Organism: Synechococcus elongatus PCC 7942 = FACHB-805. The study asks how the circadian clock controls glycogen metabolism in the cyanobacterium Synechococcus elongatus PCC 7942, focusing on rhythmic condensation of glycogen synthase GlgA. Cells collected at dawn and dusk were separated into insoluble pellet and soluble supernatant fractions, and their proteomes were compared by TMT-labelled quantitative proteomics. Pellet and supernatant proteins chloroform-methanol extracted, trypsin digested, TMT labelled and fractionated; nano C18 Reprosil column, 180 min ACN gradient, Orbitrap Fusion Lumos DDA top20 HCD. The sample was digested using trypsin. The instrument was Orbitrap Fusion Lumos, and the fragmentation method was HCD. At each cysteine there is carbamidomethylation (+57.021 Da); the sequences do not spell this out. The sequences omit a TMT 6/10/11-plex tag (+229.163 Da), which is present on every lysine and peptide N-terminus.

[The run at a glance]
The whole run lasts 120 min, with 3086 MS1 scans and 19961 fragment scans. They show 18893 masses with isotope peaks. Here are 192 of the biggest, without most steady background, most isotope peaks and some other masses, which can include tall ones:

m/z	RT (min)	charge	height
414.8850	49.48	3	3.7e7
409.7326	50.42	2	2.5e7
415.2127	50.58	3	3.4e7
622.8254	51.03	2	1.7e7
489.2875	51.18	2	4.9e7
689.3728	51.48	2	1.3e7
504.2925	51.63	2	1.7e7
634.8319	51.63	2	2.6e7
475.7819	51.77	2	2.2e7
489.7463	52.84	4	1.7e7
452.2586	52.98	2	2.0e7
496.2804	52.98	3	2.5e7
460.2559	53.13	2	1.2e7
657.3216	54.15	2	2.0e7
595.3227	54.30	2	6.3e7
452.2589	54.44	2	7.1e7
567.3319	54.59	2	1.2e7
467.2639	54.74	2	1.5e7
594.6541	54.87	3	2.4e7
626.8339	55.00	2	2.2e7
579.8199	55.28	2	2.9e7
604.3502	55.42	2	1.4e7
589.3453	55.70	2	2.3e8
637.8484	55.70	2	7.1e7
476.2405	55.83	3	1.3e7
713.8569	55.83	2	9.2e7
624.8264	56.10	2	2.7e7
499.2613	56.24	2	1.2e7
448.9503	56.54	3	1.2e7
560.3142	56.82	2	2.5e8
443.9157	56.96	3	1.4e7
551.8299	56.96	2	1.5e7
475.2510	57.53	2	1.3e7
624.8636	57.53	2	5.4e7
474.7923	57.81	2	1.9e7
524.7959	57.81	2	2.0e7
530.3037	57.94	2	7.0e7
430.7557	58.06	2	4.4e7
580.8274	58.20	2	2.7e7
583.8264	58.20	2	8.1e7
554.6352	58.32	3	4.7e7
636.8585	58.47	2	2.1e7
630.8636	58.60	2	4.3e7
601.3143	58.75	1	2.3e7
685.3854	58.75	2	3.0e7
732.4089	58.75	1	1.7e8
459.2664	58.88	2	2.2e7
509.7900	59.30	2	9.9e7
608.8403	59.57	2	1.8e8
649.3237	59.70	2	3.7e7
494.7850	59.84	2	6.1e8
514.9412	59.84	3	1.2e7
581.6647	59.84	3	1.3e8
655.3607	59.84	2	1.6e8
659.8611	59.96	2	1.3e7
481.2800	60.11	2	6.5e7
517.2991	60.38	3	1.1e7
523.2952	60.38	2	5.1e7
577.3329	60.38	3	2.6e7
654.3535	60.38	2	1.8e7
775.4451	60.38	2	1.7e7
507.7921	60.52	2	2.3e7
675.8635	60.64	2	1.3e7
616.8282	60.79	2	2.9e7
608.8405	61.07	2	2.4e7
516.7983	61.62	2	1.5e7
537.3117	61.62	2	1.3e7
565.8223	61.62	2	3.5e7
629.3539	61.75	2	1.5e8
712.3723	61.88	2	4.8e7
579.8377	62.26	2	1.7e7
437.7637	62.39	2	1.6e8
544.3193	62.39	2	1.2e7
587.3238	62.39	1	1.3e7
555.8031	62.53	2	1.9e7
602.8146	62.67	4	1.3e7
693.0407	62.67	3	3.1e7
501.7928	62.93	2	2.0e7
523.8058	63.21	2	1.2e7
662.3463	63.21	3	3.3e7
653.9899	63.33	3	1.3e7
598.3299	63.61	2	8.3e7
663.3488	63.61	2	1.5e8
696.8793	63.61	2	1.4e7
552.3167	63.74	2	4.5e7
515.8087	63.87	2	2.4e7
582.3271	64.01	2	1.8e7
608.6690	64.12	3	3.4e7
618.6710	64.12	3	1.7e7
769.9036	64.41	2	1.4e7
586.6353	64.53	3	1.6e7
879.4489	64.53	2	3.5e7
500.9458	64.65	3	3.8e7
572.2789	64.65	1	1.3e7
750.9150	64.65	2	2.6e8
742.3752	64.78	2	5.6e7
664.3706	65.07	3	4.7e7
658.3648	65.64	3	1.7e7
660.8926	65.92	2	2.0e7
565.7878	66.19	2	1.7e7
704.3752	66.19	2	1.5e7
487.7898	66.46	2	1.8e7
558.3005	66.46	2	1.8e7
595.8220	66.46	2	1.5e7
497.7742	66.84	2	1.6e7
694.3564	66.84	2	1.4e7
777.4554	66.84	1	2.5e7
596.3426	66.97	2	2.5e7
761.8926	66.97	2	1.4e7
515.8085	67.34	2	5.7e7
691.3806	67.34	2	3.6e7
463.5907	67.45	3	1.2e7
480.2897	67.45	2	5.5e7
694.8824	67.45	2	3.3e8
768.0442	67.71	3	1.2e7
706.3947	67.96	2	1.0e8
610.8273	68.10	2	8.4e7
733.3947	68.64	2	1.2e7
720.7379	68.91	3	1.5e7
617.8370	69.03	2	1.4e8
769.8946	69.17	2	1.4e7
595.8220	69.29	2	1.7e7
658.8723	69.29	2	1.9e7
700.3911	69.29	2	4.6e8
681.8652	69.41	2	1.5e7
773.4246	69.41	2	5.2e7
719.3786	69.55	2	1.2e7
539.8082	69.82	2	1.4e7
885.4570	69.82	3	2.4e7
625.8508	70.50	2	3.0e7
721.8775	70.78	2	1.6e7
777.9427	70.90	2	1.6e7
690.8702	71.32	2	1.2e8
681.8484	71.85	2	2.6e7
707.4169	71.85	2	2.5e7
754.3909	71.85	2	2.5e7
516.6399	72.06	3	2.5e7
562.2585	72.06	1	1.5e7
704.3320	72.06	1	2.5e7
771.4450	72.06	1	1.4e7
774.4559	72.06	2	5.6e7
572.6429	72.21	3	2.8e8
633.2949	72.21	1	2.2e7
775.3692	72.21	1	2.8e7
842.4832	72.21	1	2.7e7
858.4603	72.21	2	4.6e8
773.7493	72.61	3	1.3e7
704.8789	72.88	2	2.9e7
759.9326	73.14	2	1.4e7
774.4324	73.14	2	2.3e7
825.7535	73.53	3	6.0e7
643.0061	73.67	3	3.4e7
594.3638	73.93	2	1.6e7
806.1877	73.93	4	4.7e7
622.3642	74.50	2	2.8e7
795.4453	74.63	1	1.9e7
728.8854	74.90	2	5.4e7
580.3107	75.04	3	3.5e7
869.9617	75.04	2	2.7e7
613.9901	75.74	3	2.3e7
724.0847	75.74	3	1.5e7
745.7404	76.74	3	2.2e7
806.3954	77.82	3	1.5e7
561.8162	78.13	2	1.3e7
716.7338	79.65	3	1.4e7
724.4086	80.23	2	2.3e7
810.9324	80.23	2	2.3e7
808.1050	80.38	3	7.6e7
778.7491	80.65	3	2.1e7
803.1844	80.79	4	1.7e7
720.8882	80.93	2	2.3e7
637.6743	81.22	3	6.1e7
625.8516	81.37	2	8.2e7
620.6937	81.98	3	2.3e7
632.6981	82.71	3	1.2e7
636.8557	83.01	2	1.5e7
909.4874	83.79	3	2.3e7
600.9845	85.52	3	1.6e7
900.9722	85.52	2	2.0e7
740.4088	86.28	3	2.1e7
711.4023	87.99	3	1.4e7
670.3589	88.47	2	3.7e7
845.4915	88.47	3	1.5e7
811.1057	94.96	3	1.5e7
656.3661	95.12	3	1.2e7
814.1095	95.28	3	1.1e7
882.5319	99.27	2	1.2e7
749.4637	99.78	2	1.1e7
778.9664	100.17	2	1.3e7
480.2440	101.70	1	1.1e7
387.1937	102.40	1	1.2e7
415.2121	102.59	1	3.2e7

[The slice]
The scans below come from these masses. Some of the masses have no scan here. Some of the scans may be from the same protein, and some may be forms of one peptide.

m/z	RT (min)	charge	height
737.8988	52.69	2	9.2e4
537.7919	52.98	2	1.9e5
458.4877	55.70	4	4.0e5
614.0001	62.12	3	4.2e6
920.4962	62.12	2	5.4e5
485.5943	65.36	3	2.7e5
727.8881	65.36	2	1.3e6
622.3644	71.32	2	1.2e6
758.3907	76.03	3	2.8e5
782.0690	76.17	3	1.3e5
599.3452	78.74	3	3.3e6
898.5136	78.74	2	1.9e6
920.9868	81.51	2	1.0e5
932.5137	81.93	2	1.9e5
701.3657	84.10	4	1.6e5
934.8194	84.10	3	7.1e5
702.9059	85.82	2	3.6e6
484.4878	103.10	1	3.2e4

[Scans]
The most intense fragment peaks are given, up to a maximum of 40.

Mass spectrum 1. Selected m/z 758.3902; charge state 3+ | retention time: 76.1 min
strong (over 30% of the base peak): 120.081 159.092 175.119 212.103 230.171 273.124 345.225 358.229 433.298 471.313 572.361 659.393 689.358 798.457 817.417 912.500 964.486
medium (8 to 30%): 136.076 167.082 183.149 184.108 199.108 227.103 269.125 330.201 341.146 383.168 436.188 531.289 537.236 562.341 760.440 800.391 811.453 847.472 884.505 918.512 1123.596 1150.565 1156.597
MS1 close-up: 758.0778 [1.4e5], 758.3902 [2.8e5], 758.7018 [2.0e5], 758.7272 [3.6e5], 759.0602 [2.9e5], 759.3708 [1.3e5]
Peptide: QITPENPNWFQGTADAVR
Probability correct: 99%
Not ruled out: -
Protein: Glucose-1-phosphate adenylyltransferase (glgC, Q31QN4)
Ion assignments: immonium F = 120.081, immonium W = 159.092, y_1 = 175.119, internal NP-CO = 184.108, internal TP = 199.108, internal NP = 212.103, internal PE = 227.103, whole tag = 230.171, internal PEN = 341.146, y_3 = 345.225, b_1 = 358.229, b_2 = 471.313, y_5 = 531.289, b_3 = 572.361, y_7 = 689.358, b_5 = 798.457, y_8-NH3 = 800.391, y_8 = 817.417, a_6 = 884.505, b_6 = 912.500, y_9 = 964.486, b_8 = 1123.596, y_10 = 1150.565

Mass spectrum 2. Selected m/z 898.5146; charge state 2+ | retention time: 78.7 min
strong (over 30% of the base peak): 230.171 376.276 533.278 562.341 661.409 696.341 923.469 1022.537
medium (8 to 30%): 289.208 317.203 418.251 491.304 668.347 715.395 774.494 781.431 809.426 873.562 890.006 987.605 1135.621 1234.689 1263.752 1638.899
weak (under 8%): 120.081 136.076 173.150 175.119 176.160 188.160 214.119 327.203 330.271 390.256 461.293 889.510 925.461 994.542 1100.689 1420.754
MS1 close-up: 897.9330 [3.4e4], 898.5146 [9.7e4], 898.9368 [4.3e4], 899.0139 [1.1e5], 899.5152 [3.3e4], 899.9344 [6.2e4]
Peptide: STDYINVIVADK
Probability correct: 99%
Not ruled out: -
Protein: Probable phosphoketolase (Synpcc7942_2080, Q31LF9)
Ion assignments: immonium Y = 136.076, internal NV = 214.119, whole tag = 230.171, a_1 = 289.208, b_1 = 317.203, internal INV = 327.203, y_1 = 376.276, a_2 = 390.256, b_2 = 418.251, y_2 = 491.304, b_3 = 533.278, y_3 = 562.341, y_4 = 661.409, a_4 = 668.347, b_4 = 696.341, y_5 = 774.494, a_5 = 781.431, b_5 = 809.426, y_6 = 873.562, p-H2O^2 = 889.510, p-NH3^2 = 890.006, b_6 = 923.469, y_7 = 987.605, a_7 = 994.542, b_7 = 1022.537, y_8 = 1100.689, b_8 = 1135.621, b_9 = 1234.689, y_9 = 1263.752, b_11 = 1420.754

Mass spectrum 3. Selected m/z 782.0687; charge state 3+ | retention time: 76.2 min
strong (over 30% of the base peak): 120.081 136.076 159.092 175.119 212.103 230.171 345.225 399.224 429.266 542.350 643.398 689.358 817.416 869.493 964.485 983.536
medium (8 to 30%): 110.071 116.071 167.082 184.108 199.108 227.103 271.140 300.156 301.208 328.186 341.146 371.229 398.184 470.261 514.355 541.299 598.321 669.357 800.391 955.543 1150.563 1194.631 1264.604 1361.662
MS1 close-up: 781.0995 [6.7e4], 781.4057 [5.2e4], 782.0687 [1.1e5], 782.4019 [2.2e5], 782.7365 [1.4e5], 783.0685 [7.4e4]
Compared with scan 1, this peptide measures about 71.04 Da heavier. Recurring here: that scan's y_1, y_3, y_7, y_8, y_9 and y_10. Moved by the same mass: scan 1's b_1 to 429.266 (b_2 here), b_2 to 542.350 (b_3 here), b_3 to 643.398 (b_4 here), b_5 to 869.493 (b_6 here), b_6 to 983.536 (b_7 here).
Peptide: AQITPENPNWFQGTADAVR
Probability correct: 99%
Not ruled out: -
Protein: Glucose-1-phosphate adenylyltransferase (glgC, Q31QN4)
Ion assignments: immonium F = 120.081, immonium W = 159.092, y_1 = 175.119, internal NP-CO = 184.108, internal TP = 199.108, internal NP = 212.103, internal PE = 227.103, whole tag = 230.171, b_1 = 301.208, internal PEN = 341.146, y_3 = 345.225, internal PNW = 398.184, b_2 = 429.266, a_3 = 514.355, b_3 = 542.350, b_4 = 643.398, y_7 = 689.358, y_8-NH3 = 800.391, y_8 = 817.416, b_6 = 869.493, a_7 = 955.543, y_9 = 964.485, b_7 = 983.536, y_10 = 1150.563, b_9 = 1194.631, y_11 = 1264.604, y_12 = 1361.662

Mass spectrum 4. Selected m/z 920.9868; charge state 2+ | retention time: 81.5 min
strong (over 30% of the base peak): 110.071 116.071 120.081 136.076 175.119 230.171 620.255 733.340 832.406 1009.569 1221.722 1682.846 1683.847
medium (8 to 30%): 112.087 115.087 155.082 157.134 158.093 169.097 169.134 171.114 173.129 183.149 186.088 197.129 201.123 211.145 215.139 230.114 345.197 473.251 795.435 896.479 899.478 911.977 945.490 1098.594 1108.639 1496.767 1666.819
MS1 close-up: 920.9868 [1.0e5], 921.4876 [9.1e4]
Peptide: DCDLVLTSYSLVAR
Probability correct: 99%
Not ruled out: -
Protein: DEAD/DEAH box helicase-like (Synpcc7942_0874, Q31PW5)
Ion assignments: immonium R-NH3 = 112.087, immonium Y = 136.076, y_1-NH3 = 158.093, internal VA = 171.114, internal SL-CO = 173.129, y_1 = 175.119, internal LT-H2O = 197.129, internal SL = 201.123, internal LT = 215.139, whole tag = 230.171, b_1 = 345.197, b_3 = 620.255, b_4 = 733.340, y_7 = 795.435, b_5 = 832.406, y_8 = 896.479, p-H2O^2 = 911.977, b_6 = 945.490, y_9 = 1009.569, y_10 = 1108.639, y_11 = 1221.722, b_11 = 1496.767

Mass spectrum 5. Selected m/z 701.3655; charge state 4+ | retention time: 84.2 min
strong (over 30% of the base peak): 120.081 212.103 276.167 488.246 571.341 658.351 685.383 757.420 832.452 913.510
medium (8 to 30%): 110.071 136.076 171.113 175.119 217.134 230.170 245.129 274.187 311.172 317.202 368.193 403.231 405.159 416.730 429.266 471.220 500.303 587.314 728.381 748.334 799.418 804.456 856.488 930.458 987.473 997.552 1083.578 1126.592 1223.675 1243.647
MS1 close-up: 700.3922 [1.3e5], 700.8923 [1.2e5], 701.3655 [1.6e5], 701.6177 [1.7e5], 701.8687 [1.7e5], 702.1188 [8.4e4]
Peptide: AQAANFPFCTIEPNVGVVAVPDTR
Probability correct: 99%
Not ruled out: -
Protein: Ribosome-binding ATPase YchF (ychF, Q31QT3)
Ion assignments: immonium F = 120.081, internal VA = 171.113, y_1 = 175.119, internal PN = 212.103, internal FP-CO = 217.134, whole tag = 230.170, internal FP = 245.129, y_2 = 276.167, internal PNV = 311.172, internal PNVG = 368.193, internal PFC = 405.159, b_2 = 429.266, y_4-NH3 = 471.220, y_4 = 488.246, b_3 = 500.303, b_4 = 571.341, y_5 = 587.314, y_6 = 658.351, b_5 = 685.383, internal PFCTIE = 748.334, y_7 = 757.420, a_6 = 804.456, b_6 = 832.452, y_8 = 856.488, y_9 = 913.510, y_12 = 1223.675
Probably co-isolated: SPQQVLDEVR (2+, m/z 700.39): y_2 = 274.187, y_3 = 403.231, b_7 = 997.552, y_9 = 1083.578, b_8 = 1126.592

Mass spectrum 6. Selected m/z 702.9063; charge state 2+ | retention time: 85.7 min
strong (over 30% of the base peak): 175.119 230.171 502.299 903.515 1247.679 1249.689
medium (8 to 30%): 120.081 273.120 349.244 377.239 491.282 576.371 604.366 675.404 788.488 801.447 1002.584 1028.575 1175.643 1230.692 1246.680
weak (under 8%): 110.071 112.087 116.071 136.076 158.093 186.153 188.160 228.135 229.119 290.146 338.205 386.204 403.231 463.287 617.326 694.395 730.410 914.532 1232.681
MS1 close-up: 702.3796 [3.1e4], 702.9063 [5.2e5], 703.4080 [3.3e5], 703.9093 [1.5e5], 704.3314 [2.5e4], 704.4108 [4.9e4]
Peptide: FNLAIDVIDR
Probability correct: 99%
Not ruled out: -
Protein: Probable phosphoketolase (Synpcc7942_2080, Q31LF9)
Ion assignments: immonium R-NH3 = 112.087, immonium F = 120.081, y_1-NH3 = 158.093, y_1 = 175.119, internal NL = 228.135, internal ID = 229.119, whole tag = 230.171, y_2-NH3 = 273.120, y_2 = 290.146, a_1 = 349.244, b_1 = 377.239, y_3-NH3 = 386.204, y_3 = 403.231, a_2 = 463.287, b_2 = 491.282, y_4 = 502.299, a_3 = 576.371, b_3 = 604.366, y_5 = 617.326, b_4 = 675.404, p-NH3^2 = 694.395, y_6 = 730.410, b_5 = 788.488, y_7 = 801.447, b_6 = 903.515, y_8 = 914.532, b_7 = 1002.584, y_9 = 1028.575, b_9 = 1230.692

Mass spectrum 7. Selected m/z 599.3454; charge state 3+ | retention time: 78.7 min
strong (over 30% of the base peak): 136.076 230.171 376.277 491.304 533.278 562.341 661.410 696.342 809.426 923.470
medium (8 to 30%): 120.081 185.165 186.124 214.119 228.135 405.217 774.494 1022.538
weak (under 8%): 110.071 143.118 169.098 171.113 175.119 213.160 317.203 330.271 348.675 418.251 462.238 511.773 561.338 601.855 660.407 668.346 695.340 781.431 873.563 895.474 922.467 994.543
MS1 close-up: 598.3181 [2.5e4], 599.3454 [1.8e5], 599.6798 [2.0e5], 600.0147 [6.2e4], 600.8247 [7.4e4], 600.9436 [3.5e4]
The same neutral mass as scan 2, at another charge and at about the same time. Shared peaks include scan 2's b_6, b_7, y_1, y_2, y_3, y_4, y_5 and y_6.
Peptide: STDYINVIVADK
Probability correct: 99%
Not ruled out: -
Protein: Probable phosphoketolase (Synpcc7942_2080, Q31LF9)
Ion assignments: immonium Y = 136.076, internal VA-CO = 143.118, internal VA = 171.113, internal VI-CO = 185.165, internal NV-CO = 186.124, internal VI = 213.160, internal NV = 214.119, internal IN = 228.135, whole tag = 230.171, b_1 = 317.203, y_1 = 376.277, b_2 = 418.251, y_2 = 491.304, b_3 = 533.278, y_3 = 562.341, y_4 = 661.410, a_4 = 668.346, b_4 = 696.342, y_5 = 774.494, a_5 = 781.431, b_5 = 809.426, y_6 = 873.563, a_6 = 895.474, b_6 = 923.470, a_7 = 994.543, b_7 = 1022.538

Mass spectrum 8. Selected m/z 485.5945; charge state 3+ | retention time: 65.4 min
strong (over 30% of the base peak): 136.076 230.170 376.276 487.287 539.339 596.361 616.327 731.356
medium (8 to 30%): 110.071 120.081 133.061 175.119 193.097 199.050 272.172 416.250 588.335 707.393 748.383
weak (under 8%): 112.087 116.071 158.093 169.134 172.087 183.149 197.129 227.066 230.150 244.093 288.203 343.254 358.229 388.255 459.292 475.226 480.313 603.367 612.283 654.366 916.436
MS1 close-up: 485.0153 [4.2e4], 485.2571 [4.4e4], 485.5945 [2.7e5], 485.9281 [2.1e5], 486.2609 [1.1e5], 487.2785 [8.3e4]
Peptide: WAEDQGYK
Probability correct: 99%
Not ruled out: -
Protein: Peptide chain release factor 2 (prfB, Q31R83)
Ion assignments: immonium Y = 136.076, whole tag = 230.170, internal DQ = 244.093, y_1 = 376.276, a_1 = 388.255, b_1 = 416.250, a_2 = 459.292, b_2 = 487.287, y_2 = 539.339, a_3 = 588.335, y_3 = 596.361, b_3 = 616.327, y_4-NH3 = 707.393, b_4 = 731.356, b_6 = 916.436

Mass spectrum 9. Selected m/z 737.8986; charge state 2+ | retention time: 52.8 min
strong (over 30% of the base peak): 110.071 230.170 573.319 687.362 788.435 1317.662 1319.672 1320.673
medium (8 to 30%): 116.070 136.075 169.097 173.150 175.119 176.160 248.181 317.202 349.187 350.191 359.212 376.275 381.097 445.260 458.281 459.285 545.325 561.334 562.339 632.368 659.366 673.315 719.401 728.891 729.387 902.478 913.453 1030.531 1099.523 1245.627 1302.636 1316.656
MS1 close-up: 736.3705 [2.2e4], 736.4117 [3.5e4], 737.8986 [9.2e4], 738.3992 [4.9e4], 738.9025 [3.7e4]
Peptide: SQQNPEGEK
Probability correct: 99%
Not ruled out: -
Protein: TPR repeat (Synpcc7942_1107, Q31P82)
Ion assignments: whole tag = 230.170, b_1 = 317.202, y_1 = 376.275, b_2 = 445.260, a_3 = 545.325, y_3 = 562.339, b_3 = 573.319, a_4 = 659.366, b_4 = 687.362, p-H2O^2 = 728.891, p-NH3^2 = 729.387, y_5 = 788.435, y_6 = 902.478, b_6 = 913.453, y_7 = 1030.531, b_8 = 1099.523

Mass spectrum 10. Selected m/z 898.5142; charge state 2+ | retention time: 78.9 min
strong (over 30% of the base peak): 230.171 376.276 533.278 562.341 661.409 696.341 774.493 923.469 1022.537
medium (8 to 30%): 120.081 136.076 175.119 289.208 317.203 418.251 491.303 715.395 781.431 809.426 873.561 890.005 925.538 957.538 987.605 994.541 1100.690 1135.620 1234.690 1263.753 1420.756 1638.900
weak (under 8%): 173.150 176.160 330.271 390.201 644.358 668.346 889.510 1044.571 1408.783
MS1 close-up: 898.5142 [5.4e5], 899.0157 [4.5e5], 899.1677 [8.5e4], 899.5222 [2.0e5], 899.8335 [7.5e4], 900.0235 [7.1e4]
The same neutral mass as scan 7, at another charge and at about the same time. Shared peaks include scan 7's b_6, b_7, y_1, y_2, y_3, y_4, y_5 and y_6.
Peptide: STDYINVIVADK
Probability correct: 99%
Not ruled out: -
Protein: Probable phosphoketolase (Synpcc7942_2080, Q31LF9)
Ion assignments: immonium Y = 136.076, whole tag = 230.171, a_1 = 289.208, b_1 = 317.203, y_1 = 376.276, b_2 = 418.251, y_2 = 491.303, b_3 = 533.278, y_3 = 562.341, y_4 = 661.409, a_4 = 668.346, b_4 = 696.341, y_5 = 774.493, a_5 = 781.431, b_5 = 809.426, y_6 = 873.561, p-H2O^2 = 889.510, p-NH3^2 = 890.005, b_6 = 923.469, y_7 = 987.605, a_7 = 994.541, b_7 = 1022.537, y_8 = 1100.690, b_8 = 1135.620, b_9 = 1234.690, y_9 = 1263.753, b_11 = 1420.756

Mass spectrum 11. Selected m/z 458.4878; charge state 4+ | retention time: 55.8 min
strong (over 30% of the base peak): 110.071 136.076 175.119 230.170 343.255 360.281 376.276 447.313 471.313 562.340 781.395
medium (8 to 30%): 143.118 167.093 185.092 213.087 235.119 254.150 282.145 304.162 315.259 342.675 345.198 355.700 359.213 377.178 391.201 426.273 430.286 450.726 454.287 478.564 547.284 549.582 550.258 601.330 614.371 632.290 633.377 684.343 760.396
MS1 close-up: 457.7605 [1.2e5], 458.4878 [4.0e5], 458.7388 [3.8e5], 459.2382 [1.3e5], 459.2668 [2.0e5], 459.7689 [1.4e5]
Peptide: LQPDTEHPHGLSDR
Probability correct: 99%
Not ruled out: -
Protein: Probable phosphoketolase (Synpcc7942_2080, Q31LF9)
Ion assignments: immonium H = 110.071, y_1 = 175.119, internal PD-CO = 185.092, internal PD = 213.087, whole tag = 230.170, internal HP = 235.119, a_1 = 315.259, y_6^2 = 342.675, b_1 = 343.255, y_3 = 377.178, y_7^2 = 391.201, y_8-H2O^2 = 450.726, b_2-NH3 = 454.287, b_2 = 471.313, y_5 = 547.284, y_11^2 = 632.290, y_6 = 684.343, y_7 = 781.395

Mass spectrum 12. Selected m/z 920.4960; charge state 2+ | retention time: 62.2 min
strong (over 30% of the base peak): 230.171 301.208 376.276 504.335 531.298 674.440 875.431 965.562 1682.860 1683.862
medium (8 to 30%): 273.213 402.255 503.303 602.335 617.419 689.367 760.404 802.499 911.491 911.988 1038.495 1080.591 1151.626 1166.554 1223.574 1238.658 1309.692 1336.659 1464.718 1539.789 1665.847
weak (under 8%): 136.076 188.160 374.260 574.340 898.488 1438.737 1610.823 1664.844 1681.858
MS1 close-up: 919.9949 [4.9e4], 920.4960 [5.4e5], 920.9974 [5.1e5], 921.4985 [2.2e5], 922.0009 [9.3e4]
Peptide: ATEASADYQGLQK
Probability correct: 99%
Not ruled out: -
Protein: Cold shock protein (Synpcc7942_1911, Q31LX8)
Ion assignments: immonium Y = 136.076, whole tag = 230.171, a_1 = 273.213, b_1 = 301.208, a_2 = 374.260, y_1 = 376.276, b_2 = 402.255, a_3 = 503.303, y_2 = 504.335, b_3 = 531.298, a_4 = 574.340, b_4 = 602.335, y_3 = 617.419, y_4 = 674.440, b_5 = 689.367, b_6 = 760.404, y_5 = 802.499, b_7 = 875.431, p-H2O^2 = 911.491, p-NH3^2 = 911.988, y_6 = 965.562, b_8 = 1038.495, y_7 = 1080.591, y_8 = 1151.626, b_9 = 1166.554, b_10 = 1223.574, y_9 = 1238.658, y_10 = 1309.692, b_11 = 1336.659, y_11 = 1438.737, b_12 = 1464.718, y_12 = 1539.789

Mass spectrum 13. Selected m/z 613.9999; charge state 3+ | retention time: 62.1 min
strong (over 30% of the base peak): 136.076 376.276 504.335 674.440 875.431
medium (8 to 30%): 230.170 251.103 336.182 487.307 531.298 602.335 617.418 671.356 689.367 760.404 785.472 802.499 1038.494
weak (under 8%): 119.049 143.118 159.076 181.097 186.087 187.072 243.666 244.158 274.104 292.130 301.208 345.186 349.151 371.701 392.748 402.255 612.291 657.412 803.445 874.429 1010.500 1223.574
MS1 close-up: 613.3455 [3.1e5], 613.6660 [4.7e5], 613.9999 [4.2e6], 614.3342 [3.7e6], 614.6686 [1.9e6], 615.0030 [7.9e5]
Same neutral mass as scan 12, in a different charge state and at about the same time. Shared peaks include scan 12's b_7, b_8, b_10, y_1, y_2, y_3, y_4 and y_5.
Peptide: ATEASADYQGLQK
Probability correct: 99%
Not ruled out: -
Protein: Cold shock protein (Synpcc7942_1911, Q31LX8)
Ion assignments: immonium Y = 136.076, internal AS = 159.076, internal QG = 186.087, internal AD = 187.072, whole tag = 230.170, y_2-NH3^2 = 244.158, internal SAD = 274.104, internal YQ = 292.130, b_1 = 301.208, internal YQG = 349.151, y_1 = 376.276, b_2 = 402.255, y_2-NH3 = 487.307, y_2 = 504.335, b_3 = 531.298, b_4 = 602.335, y_3 = 617.418, y_4-NH3 = 657.412, b_5-H2O = 671.356, y_4 = 674.440, b_5 = 689.367, b_6 = 760.404, y_5-NH3 = 785.472, y_5 = 802.499, b_7 = 875.431, a_8 = 1010.500, b_8 = 1038.494, b_10 = 1223.574

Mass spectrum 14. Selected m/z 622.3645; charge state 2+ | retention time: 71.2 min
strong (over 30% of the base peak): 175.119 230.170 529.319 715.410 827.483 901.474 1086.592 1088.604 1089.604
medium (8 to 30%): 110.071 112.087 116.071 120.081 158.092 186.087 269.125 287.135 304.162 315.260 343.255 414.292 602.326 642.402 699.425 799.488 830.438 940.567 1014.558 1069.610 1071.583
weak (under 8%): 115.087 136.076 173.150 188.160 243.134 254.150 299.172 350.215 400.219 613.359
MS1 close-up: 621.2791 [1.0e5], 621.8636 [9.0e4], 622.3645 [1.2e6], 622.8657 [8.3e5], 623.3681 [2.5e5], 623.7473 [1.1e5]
Peptide: LADLGQIER
Probability correct: 99%
Not ruled out: -
Protein: Ribosome-binding ATPase YchF (ychF, Q31QT3)
Ion assignments: immonium R-NH3 = 112.087, y_1-NH3 = 158.092, y_1 = 175.119, internal GQ = 186.087, whole tag = 230.170, internal IE = 243.134, y_2-NH3 = 287.135, internal LGQ = 299.172, y_2 = 304.162, a_1 = 315.260, b_1 = 343.255, y_3-NH3 = 400.219, b_2 = 414.292, b_3 = 529.319, y_5 = 602.326, p-H2O^2 = 613.359, b_4 = 642.402, b_5 = 699.425, y_6 = 715.410, a_6 = 799.488, b_6 = 827.483, y_7 = 830.438, y_8 = 901.474, b_7 = 940.567, b_8 = 1069.610

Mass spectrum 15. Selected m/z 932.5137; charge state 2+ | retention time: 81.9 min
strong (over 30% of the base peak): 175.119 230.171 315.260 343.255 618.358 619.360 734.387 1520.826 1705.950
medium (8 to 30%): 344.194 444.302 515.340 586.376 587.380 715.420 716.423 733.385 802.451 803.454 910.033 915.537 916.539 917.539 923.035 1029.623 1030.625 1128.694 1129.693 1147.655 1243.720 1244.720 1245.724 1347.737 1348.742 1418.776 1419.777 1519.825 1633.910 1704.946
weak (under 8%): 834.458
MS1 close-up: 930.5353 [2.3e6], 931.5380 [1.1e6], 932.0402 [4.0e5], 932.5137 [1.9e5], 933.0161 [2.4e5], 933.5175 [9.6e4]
Peptide: MRPFADLVNRYPR
Probability correct: 85%
Not ruled out: other (confidence 15%)
Protein: histidine kinase (Synpcc7942_0859, Q31PY0)
Ion assignments: y_1 = 175.119, whole tag = 230.171, a_3 = 586.376, b_10^2 = 715.420, y_7 = 917.539, y_11 = 1347.737, y_11 13C = 1348.742

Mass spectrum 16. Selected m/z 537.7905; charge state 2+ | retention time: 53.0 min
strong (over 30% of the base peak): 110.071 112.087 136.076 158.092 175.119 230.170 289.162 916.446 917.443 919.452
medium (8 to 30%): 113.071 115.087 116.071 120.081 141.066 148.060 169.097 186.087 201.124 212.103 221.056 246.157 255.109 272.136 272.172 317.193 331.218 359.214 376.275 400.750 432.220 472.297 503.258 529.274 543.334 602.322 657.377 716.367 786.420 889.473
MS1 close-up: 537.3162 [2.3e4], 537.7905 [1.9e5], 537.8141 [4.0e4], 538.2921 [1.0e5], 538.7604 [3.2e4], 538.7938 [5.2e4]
Peptide: ELANENR
Probability correct: 99%
Not ruled out: -
Protein: Peptidoglycan glycosyltransferase (Synpcc7942_0580, Q31QQ7)
Ion assignments: immonium R-NH3 = 112.087, y_1-NH3 = 158.092, y_1 = 175.119, whole tag = 230.170, y_2-NH3 = 272.136, y_2 = 289.162, a_1 = 331.218, b_1 = 359.214, b_2 = 472.297, p-NH3^2 = 529.274, b_3 = 543.334, b_4 = 657.377, y_6 = 716.367, b_5 = 786.420

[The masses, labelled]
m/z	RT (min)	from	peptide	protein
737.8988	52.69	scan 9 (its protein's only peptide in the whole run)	SQQNPEGEK	TPR repeat (Q31P82) (rests on one peptide)
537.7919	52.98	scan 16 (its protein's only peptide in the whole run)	ELANENR	Peptidoglycan glycosyltransferase (Q31QQ7) (rests on one peptide)
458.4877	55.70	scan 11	LQPDTEHPHGLSDR	Synpcc7942_2080
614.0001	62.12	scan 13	ATEASADYQGLQK	Cold shock protein (Q31LX8)
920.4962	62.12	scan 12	ATEASADYQGLQK	Cold shock protein (Q31LX8)
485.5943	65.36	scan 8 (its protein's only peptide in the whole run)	WAEDQGYK	prfB (rests on one peptide)
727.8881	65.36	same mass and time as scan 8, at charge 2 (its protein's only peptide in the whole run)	WAEDQGYK	prfB (rests on one peptide)
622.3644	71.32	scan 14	LADLGQIER	ychF
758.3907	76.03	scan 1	QITPENPNWFQGTADAVR	glgC
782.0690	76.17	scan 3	AQITPENPNWFQGTADAVR	glgC
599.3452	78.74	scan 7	STDYINVIVADK	Synpcc7942_2080
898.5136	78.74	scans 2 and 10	STDYINVIVADK	Synpcc7942_2080
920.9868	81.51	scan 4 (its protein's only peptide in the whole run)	DCDLVLTSYSLVAR	DEAD/DEAH box helicase-like (Q31PW5) (rests on one peptide)
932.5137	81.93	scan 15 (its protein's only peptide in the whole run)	MRPFADLVNRYPR	histidine kinase (Q31PY0) (rests on one peptide)
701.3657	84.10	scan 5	AQAANFPFCTIEPNVGVVAVPDTR	ychF
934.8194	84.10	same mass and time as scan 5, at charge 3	AQAANFPFCTIEPNVGVVAVPDTR	ychF
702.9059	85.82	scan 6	FNLAIDVIDR	Synpcc7942_2080
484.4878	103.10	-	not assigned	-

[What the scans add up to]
- Scans 1 and 3: 2 peptides of Glucose-1-phosphate adenylyltransferase (glgC, Q31QN4). These scans cover residues 88-106 of its 430 residues.
- Scans 2, 6, 7, 10 and 11: 3 peptides of Probable phosphoketolase (Synpcc7942_2080, Q31LF9). These scans cover residues 582-593, 669-682 and 744-753 of its 796 residues.
- Scans 5 and 14: 2 peptides of Ribosome-binding ATPase YchF (ychF, Q31QT3). These scans cover residues 27-50 and 134-142 of its 363 residues.